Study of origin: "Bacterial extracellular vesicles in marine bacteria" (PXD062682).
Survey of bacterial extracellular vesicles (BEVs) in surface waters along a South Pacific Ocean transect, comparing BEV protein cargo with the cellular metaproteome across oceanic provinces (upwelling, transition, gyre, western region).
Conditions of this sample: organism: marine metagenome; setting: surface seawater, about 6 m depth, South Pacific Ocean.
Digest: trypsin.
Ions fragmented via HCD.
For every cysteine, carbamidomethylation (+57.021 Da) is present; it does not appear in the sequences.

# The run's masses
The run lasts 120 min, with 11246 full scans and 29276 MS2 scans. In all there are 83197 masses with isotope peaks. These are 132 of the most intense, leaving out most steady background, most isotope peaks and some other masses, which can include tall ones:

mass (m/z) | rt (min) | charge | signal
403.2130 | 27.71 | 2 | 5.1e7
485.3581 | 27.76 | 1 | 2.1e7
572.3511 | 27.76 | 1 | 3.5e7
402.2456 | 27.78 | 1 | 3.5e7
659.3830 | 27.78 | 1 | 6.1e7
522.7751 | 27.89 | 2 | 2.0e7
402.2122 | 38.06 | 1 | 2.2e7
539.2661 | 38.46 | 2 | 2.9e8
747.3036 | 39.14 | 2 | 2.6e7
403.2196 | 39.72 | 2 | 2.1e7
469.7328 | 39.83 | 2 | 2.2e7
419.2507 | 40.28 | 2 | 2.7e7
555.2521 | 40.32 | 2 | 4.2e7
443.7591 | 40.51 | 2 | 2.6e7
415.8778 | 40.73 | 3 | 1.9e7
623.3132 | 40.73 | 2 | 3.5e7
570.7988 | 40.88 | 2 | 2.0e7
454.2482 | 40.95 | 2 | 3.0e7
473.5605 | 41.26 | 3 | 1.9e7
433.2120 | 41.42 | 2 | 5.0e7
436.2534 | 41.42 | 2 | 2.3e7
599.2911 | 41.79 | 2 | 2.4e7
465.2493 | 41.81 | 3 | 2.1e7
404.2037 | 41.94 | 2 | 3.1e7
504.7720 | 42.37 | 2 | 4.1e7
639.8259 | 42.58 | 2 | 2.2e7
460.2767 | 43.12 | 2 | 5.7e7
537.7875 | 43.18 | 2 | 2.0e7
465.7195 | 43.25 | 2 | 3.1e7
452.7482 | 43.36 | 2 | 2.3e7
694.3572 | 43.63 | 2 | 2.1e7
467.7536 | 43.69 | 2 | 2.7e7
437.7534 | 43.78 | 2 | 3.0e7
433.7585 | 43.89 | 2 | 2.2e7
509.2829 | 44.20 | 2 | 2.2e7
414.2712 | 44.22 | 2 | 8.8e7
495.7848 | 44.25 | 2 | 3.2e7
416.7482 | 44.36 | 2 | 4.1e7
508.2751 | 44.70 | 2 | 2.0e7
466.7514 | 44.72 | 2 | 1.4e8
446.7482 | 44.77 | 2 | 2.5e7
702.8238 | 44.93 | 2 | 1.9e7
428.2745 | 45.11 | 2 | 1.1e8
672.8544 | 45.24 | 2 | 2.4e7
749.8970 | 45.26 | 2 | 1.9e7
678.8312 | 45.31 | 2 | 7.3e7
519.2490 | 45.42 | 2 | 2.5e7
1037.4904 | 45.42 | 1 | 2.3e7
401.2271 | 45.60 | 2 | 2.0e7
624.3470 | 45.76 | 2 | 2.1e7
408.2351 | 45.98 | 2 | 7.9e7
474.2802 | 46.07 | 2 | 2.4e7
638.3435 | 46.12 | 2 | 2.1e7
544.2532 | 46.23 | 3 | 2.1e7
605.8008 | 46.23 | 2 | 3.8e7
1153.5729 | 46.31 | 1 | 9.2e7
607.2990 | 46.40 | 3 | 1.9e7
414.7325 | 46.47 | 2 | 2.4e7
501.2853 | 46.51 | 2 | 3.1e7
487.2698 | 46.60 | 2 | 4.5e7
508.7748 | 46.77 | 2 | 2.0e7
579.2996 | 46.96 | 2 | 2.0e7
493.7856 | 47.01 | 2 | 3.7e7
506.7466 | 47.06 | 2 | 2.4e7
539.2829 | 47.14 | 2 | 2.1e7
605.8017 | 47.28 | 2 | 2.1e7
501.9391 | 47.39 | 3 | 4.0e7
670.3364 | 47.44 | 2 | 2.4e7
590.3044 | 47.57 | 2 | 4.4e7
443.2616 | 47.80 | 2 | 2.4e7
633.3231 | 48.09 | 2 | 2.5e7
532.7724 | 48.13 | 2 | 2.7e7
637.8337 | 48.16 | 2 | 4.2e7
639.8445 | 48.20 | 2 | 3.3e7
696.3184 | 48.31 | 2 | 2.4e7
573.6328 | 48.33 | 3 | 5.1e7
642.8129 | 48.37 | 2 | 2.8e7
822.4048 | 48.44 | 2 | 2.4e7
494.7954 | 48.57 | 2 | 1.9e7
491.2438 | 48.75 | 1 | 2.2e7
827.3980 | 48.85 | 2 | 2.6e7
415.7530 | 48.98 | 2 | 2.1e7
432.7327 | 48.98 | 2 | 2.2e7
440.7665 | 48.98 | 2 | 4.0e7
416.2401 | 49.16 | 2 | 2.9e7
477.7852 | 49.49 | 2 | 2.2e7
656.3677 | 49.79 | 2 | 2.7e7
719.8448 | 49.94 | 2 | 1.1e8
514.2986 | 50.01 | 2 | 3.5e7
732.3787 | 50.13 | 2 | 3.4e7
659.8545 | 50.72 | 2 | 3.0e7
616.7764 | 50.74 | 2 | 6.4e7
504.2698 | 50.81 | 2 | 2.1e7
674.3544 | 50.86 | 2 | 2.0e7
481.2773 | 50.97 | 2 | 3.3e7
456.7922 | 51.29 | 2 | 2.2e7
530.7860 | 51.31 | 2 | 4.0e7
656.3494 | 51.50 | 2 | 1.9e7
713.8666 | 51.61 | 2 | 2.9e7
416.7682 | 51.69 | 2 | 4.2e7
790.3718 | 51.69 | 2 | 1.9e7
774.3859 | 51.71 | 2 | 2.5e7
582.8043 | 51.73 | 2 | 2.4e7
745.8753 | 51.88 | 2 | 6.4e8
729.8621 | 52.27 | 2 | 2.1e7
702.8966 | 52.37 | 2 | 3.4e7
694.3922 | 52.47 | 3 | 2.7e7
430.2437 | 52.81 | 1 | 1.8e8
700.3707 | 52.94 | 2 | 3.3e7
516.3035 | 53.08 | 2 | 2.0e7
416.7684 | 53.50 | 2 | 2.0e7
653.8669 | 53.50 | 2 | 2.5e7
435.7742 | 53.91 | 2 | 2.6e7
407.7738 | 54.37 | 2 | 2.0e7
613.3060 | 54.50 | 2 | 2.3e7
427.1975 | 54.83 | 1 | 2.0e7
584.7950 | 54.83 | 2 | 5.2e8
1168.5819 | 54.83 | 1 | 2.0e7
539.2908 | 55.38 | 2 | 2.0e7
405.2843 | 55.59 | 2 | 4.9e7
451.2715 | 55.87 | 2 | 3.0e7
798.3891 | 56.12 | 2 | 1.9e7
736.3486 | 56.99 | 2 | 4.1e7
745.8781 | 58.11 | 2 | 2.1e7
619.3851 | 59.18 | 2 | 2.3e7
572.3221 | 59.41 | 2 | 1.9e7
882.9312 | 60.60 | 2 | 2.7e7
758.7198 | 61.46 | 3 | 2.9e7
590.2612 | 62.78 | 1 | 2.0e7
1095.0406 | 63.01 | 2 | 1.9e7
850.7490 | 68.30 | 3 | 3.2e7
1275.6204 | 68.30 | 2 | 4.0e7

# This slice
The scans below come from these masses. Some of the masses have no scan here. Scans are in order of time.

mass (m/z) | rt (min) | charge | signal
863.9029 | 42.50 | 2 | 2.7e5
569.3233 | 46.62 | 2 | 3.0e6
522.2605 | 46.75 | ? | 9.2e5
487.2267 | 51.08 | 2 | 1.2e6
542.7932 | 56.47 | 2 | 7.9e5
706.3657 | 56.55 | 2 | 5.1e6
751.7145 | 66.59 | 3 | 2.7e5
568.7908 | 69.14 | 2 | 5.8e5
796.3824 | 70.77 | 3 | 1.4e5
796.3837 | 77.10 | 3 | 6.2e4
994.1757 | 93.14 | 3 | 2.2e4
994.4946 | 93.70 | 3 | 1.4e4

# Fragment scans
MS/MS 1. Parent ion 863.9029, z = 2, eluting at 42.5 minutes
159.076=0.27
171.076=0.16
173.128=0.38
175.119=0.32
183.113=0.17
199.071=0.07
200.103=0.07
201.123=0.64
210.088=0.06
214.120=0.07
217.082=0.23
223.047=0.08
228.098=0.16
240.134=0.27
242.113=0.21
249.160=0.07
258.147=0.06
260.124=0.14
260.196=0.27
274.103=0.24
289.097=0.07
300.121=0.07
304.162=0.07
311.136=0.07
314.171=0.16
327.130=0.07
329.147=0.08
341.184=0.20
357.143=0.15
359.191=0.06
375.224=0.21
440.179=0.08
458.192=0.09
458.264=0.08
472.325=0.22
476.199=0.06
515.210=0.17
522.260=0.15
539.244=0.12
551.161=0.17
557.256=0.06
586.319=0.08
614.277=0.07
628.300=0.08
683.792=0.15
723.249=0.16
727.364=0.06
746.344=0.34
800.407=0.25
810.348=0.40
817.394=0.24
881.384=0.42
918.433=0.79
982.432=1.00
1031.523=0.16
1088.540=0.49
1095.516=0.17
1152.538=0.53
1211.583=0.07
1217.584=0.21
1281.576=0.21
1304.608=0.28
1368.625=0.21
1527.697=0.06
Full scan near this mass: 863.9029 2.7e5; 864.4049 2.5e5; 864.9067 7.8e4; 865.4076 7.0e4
Proposed peptide: VTGTSEGITACQM[+15.9949]DIK (confidence 99%)
Peak assignments:
ion	m/z
y2	260.196
y3	375.224
y4	522.260
y6	810.348
y7	881.384
y8	982.432
y9	1095.516
y10	1152.538
y11	1281.576
b2	201.123
b3	258.147
b4	359.191
y4-CH4SO	458.264
y5-CH4SO	586.319
y6-CH4SO	746.344
y8-CH4SO	918.433
y9-CH4SO	1031.523
y10-CH4SO	1088.540
y11-CH4SO	1217.584
y12-CH4SO	1304.608
b2-H2O	183.113
b3-H2O	240.134
b4-H2O	341.184
b6-H2O	557.256
b7-H2O	614.277
b8-H2O	727.364
a2	173.128
internal TG	159.076
internal SE-H2O	199.071
internal SE	217.082
internal TGT-H2O	242.113
internal TGT	260.124
internal SEG	274.103
internal CQ	289.097
internal CQM[+15.9949]D	551.161

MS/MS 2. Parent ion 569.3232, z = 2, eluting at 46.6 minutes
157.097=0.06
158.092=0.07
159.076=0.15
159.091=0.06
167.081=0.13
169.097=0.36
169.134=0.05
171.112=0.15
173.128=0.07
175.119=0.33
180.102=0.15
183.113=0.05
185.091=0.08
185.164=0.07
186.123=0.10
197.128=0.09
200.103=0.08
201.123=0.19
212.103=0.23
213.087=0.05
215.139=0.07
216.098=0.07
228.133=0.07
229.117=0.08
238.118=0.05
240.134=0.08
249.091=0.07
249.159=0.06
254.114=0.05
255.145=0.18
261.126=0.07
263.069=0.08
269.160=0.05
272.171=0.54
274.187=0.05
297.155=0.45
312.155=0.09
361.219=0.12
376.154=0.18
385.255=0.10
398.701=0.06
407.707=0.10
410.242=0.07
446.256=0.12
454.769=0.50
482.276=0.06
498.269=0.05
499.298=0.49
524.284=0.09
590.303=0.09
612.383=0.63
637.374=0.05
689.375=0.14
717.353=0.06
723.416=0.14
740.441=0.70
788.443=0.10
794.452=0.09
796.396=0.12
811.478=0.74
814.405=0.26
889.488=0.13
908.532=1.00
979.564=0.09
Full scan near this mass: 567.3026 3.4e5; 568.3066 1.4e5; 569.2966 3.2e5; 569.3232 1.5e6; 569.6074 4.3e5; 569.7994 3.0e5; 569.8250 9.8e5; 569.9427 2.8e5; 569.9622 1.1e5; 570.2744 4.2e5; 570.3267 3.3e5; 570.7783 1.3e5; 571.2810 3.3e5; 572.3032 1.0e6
Proposed peptide: ASAPAQINIPR (confidence 99%)
Peak assignments:
ion	m/z
y1	175.119
y2	272.171
y3	385.255
y4	499.298
y5	612.383
y6	740.441
y7	811.478
y8	908.532
y8^2	454.769
y9	979.564
b2	159.076
y1-NH3	158.092
y2-NH3	255.145
y4-NH3	482.276
y6-NH3	723.416
y7-NH3	794.452
y8-NH3^2	446.256
b3-H2O	212.103
internal AP	169.097
internal AQ	200.103
internal IN	228.133
internal APA	240.134
internal PAQ	297.155
internal PAQI	410.242
internal PAQIN	524.284

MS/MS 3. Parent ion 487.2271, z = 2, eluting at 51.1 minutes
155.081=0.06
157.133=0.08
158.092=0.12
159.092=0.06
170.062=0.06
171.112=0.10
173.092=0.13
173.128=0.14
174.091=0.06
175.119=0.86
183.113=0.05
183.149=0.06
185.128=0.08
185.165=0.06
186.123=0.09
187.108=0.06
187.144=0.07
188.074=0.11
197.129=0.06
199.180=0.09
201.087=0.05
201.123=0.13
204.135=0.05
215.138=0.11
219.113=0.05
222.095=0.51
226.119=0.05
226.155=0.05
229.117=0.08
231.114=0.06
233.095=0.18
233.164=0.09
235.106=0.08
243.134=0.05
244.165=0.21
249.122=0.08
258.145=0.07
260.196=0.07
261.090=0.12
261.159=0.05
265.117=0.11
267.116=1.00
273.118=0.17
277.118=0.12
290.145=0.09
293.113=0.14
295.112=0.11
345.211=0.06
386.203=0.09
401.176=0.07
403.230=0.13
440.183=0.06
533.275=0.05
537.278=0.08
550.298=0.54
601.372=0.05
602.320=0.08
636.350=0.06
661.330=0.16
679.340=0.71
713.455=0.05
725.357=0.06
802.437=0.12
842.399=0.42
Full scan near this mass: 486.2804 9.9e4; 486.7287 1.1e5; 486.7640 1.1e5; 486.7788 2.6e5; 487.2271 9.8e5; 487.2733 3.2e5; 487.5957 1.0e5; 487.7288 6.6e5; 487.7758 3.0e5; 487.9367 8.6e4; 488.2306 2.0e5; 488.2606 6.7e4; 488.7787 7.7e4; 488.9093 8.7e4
Proposed peptide: MYEFLDR (confidence 99%)
Peak assignments:
ion	m/z
y1	175.119
y2	290.145
y3	403.230
y4	550.298
y5	679.340
y6	842.399
b2	295.112
y1-NH3	158.092
y2-NH3	273.118
y3-NH3	386.203
y4-NH3	533.275
y5-H2O	661.330
a2	267.116
internal LD-CO	201.123
internal LD	229.117
internal FL-CO	233.164
internal EF-CO	249.122
internal FL	261.159
internal YE-CO	265.117
internal EF	277.118
internal YE	293.113
internal YEF	440.183

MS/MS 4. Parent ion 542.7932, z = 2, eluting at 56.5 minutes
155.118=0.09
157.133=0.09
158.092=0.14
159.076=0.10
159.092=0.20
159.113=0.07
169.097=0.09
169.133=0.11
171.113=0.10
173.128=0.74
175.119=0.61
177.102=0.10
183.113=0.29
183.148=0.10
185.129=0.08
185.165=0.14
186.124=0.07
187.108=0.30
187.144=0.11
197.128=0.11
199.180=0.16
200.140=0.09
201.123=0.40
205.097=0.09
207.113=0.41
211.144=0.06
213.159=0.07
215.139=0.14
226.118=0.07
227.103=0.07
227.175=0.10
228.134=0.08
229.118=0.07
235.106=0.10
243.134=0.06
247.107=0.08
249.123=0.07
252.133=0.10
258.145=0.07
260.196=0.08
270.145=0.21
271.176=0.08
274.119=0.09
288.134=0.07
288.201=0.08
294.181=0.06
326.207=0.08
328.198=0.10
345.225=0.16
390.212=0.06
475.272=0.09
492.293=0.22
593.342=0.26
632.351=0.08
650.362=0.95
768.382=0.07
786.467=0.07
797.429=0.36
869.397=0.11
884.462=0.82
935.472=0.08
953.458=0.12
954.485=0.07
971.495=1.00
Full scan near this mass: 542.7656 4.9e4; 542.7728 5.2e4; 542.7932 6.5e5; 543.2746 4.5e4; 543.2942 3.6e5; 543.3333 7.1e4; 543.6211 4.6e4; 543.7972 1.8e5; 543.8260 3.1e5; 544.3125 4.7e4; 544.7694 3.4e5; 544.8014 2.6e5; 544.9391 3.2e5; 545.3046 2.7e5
Proposed peptide: ISSFGTFGIR (confidence 99%)
Peak assignments:
ion	m/z
y1	175.119
y2	288.201
y3	345.225
y4	492.293
y5	593.342
y6	650.362
y7	797.429
y8	884.462
y9	971.495
b2	201.123
y1-NH3	158.092
y2-NH3	271.176
y3-NH3	328.198
y6-H2O	632.351
y7-H2O^2	390.212
b2-H2O	183.113
b3-H2O	270.145
a2	173.128
internal GT	159.076
internal GI	171.113
internal FG-CO	177.102
internal FG	205.097
internal SF-CO	207.113
internal SF	235.106
internal TF	249.123

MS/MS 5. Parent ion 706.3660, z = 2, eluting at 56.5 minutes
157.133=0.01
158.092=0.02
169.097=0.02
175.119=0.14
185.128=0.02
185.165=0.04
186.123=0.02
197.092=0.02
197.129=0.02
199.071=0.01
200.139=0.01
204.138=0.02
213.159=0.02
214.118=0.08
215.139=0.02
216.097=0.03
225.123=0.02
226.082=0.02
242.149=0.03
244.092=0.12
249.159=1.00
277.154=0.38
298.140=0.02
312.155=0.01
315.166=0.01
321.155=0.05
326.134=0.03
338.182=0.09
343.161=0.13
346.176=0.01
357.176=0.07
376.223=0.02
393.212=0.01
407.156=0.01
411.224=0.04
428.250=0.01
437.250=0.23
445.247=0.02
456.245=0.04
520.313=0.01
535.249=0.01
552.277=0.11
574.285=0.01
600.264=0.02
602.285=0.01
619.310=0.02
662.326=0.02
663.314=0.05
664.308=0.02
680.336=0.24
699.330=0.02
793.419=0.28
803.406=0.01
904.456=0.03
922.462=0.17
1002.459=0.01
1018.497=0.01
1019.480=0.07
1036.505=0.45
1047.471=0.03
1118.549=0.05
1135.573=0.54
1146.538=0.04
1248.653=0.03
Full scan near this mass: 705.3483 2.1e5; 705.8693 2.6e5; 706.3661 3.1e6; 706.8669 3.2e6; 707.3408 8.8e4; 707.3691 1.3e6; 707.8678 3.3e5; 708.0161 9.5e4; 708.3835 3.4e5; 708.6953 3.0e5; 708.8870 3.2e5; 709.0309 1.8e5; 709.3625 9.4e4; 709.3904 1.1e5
Proposed peptide: YLVNEVQEVYR (confidence 99%)
Peak assignments:
ion	m/z
y1	175.119
y2	338.182
y3	437.250
y6	793.419
y7	922.462
y8	1036.505
y9	1135.573
y10	1248.653
b2	277.154
b3	376.223
b5	619.310
y1-NH3	158.092
y2-NH3	321.155
y7-H2O	904.456
y8-H2O	1018.497
y8-NH3	1019.480
y9-NH3	1118.549
b5-NH3	602.285
a2	249.159
internal LV-CO	185.165
internal VN-CO	186.123
internal LV	213.159
internal VN	214.118
internal NE-CO	216.097
internal NE-H2O	226.082
internal NE	244.092
internal VNE	343.161
internal EVQ	357.176
internal LVNE	456.245

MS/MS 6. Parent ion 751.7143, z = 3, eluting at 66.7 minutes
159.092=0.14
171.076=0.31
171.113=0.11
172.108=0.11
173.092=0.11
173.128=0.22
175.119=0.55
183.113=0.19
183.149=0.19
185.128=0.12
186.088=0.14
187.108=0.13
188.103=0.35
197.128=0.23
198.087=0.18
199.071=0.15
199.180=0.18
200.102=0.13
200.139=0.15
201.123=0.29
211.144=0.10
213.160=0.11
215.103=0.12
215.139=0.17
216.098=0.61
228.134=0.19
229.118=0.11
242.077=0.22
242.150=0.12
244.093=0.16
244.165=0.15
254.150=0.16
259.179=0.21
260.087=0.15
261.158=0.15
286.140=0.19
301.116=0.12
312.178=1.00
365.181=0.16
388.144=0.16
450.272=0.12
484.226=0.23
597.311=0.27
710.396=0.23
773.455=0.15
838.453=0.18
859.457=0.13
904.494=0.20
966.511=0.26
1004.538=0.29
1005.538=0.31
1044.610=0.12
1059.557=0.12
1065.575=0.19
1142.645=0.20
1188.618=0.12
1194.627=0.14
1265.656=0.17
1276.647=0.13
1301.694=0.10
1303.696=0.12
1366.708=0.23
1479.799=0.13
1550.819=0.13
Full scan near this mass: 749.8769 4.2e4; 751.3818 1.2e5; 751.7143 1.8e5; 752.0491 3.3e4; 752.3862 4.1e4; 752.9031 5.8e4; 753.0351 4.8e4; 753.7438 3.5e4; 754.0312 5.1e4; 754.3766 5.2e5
Proposed peptide: NTSGQDVALTAEVQQLLGDHR via the M+1 peak (confidence 99%)
Peak assignments:
ion	m/z
y1	175.119
y2	312.178
y4	484.226
y5	597.311
y6	710.396
y7	838.453
y8	966.511
y9	1065.575
y10	1194.627
y11	1265.656
y12	1366.708
y13	1479.799
y14	1550.819
b2	216.098
b2-H2O	198.087
b2-NH3	199.071
a2	188.103
internal DVA	286.140
internal GQD	301.116
internal SGQD	388.144

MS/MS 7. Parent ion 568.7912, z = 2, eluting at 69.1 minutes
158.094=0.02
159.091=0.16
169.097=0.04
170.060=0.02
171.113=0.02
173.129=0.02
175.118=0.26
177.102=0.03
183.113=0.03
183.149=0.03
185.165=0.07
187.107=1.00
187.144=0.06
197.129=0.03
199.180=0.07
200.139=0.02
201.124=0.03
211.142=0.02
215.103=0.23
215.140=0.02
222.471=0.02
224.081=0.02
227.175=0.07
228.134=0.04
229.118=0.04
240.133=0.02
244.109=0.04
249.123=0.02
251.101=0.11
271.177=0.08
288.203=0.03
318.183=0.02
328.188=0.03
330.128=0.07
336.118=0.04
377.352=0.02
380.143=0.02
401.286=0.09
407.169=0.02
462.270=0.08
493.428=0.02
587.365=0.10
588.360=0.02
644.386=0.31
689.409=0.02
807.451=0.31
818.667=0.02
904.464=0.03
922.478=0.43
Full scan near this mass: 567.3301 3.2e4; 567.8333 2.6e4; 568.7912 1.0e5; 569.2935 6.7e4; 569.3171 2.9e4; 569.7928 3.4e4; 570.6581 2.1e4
Proposed peptide: DVDYGWLLR (confidence 99%)
Peak assignments:
ion	m/z
y1	175.118
y2	288.203
y3	401.286
y4	587.365
y5	644.386
y6	807.451
y7	922.478
b2	215.103
b3	330.128
y1-NH3	158.094
y2-NH3	271.177
y7-H2O	904.464
a2	187.107
internal LL-CO	199.180
internal LL	227.175
internal GW	244.109
internal DYG	336.118
internal YGW	407.169
Imm-W	159.091

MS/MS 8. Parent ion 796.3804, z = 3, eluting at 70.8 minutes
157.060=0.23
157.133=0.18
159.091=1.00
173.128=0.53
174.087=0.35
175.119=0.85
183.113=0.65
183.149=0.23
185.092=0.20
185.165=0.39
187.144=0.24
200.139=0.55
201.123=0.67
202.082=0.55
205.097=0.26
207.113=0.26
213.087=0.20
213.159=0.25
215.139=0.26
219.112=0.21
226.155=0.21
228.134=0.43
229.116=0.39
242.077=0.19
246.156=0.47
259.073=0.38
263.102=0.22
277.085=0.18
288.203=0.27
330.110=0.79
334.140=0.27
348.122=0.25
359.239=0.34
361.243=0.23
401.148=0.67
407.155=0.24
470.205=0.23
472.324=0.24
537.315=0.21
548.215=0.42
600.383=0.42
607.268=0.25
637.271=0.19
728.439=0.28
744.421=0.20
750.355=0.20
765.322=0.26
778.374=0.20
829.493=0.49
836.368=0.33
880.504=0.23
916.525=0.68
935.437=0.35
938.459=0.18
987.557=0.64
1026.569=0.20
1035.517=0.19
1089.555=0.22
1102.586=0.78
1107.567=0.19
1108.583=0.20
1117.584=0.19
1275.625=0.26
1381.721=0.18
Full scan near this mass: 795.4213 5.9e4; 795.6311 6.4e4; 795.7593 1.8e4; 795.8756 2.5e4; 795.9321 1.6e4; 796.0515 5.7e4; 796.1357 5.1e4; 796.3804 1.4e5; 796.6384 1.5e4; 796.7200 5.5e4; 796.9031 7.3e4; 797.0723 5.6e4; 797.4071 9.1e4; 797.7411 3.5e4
Proposed peptide: EM[+15.9949]AAFAQFGSDLDAATQQLLSR via the M+1 peak (confidence 85%)
Peak assignments:
ion	m/z
y1	175.119
y8	916.525
y9	987.557
y10	1102.586
b2	277.085
b3	348.122
b6	637.271
b7	765.322
b2-CH4SO	213.087
b2-H2O	259.073
b3-H2O	330.110
b4-H2O	401.148
b5-H2O	548.215
internal FGSD	407.155

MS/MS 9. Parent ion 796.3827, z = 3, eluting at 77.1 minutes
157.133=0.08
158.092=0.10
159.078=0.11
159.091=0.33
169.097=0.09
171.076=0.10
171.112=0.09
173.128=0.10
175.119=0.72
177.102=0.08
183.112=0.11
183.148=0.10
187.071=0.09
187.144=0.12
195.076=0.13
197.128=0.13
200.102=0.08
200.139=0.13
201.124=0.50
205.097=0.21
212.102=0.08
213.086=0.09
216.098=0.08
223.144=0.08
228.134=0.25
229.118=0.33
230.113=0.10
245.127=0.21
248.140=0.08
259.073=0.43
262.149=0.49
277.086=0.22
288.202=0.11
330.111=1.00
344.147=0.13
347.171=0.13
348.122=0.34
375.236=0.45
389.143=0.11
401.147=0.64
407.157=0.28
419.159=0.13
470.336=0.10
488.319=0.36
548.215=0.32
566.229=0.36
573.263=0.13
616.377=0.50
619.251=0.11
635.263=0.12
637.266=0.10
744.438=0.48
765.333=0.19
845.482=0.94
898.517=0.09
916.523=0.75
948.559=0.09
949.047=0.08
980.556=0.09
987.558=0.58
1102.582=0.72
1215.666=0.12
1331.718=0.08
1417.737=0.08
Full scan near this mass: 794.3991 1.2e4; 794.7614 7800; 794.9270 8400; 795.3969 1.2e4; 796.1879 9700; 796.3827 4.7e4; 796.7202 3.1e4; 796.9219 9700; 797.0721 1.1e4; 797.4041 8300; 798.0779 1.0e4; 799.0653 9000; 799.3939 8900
Proposed peptide: EM[+15.9949]AAFAQFGSDLDAATQQLLSR via the M+1 peak (confidence 99%)
Peak assignments:
ion	m/z
y1	175.119
y2	262.149
y3	375.236
y4	488.319
y5	616.377
y6	744.438
y7	845.482
y8	916.523
y9	987.558
y10	1102.582
y11	1215.666
y13	1417.737
b2	277.086
b3	348.122
b4	419.159
b5	566.229
b6	637.266
b7	765.333
y1-NH3	158.092
y2-NH3	245.127
y8-H2O	898.517
b2-CH4SO	213.086
b2-H2O	259.073
b3-H2O	330.111
b4-H2O	401.147
b5-H2O	548.215
b6-CH4SO	573.263
b6-H2O	619.251
internal DA-CO	159.078
internal LS-CO	173.128
internal FG-CO	177.102
internal LS-H2O	183.112
internal DA	187.071
internal AQ	200.102
internal LS	201.124
internal FG	205.097
internal TQ-H2O	212.102
internal DL	229.118
internal TQ	230.113
internal DLD	344.147
internal FAQ	347.171
internal FGSD	407.157

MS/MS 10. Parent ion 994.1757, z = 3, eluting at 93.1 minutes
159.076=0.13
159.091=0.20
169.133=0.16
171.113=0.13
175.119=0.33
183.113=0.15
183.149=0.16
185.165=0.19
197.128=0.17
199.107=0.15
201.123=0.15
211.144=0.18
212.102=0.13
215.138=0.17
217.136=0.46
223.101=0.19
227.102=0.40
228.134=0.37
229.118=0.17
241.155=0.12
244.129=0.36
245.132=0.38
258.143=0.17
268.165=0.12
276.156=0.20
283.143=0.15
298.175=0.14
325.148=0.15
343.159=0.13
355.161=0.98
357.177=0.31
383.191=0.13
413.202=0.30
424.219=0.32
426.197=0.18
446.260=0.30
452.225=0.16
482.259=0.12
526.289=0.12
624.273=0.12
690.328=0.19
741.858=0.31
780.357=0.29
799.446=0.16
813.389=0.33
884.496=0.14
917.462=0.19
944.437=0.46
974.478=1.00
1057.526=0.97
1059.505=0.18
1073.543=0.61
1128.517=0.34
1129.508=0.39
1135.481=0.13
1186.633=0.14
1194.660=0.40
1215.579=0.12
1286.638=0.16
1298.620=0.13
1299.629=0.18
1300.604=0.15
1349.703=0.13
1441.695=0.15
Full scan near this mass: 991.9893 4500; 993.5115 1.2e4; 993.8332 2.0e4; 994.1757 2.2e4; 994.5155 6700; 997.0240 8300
Proposed peptide: MILGGELDDLPEQAFYLVGNIDEAVEK via the M+2 peak (confidence 90%)
Peak assignments:
ion	m/z
y2	276.156
y4	446.260
y6	690.328
y8	917.462
y9	974.478
y10	1073.543
y11	1186.633
y12	1349.703
b2	245.132
b9	944.437
b10	1057.526
y2-H2O	258.143
a2	217.136
internal LGG	228.134
internal NID	343.159
internal PEQ	355.161
internal LGGE	357.177
internal PEQA	426.197

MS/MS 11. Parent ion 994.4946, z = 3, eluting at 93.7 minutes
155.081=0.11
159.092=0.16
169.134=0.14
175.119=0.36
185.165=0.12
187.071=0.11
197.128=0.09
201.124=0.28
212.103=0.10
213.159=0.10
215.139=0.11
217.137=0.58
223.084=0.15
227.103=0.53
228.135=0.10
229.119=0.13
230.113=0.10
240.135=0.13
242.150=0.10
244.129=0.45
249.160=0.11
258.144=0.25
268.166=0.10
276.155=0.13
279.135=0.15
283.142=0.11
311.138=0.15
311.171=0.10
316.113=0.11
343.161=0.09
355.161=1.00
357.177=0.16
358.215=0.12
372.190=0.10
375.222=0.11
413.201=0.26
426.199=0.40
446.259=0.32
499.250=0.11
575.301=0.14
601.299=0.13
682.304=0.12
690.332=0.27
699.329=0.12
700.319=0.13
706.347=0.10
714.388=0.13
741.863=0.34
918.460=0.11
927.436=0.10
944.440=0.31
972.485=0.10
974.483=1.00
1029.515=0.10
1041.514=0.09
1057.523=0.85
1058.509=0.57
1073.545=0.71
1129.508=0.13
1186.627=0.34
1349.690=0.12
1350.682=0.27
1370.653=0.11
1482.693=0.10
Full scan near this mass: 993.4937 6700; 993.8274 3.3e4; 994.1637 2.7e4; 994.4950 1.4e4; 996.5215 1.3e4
Proposed peptide: MILGGELDDLPEQAFYLVGNIDEAVEK via the M+3 peak (confidence 95%)
Peak assignments:
ion	m/z
y2	276.155
y3	375.222
y4	446.259
y5	575.301
y6	690.332
y9	974.483
y10	1073.545
y11	1186.627
y12	1349.690
b3	358.215
b6	601.299
b7	714.388
b9	944.440
b10	1057.523
b14	1482.693
y2-H2O	258.144
a2	217.137
internal LGG	228.135
internal DEA	316.113
internal NID	343.161
internal PEQ	355.161
internal LGGE	357.177
internal PEQA	426.199
y12+i	1350.682

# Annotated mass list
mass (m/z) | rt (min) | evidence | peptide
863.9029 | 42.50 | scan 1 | VTGTSEGITACQM[+15.9949]DIK
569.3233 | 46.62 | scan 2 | ASAPAQINIPR
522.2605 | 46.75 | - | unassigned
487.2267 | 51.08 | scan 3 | MYEFLDR
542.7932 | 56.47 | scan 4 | ISSFGTFGIR
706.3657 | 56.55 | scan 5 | YLVNEVQEVYR
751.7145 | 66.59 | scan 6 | NTSGQDVALTAEVQQLLGDHR via the M+1 peak
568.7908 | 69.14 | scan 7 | DVDYGWLLR
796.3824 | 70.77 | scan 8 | EM[+15.9949]AAFAQFGSDLDAATQQLLSR via the M+1 peak
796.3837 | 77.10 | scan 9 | EM[+15.9949]AAFAQFGSDLDAATQQLLSR via the M+1 peak
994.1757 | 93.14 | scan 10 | MILGGELDDLPEQAFYLVGNIDEAVEK via the M+2 peak
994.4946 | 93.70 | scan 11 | MILGGELDDLPEQAFYLVGNIDEAVEK via the M+3 peak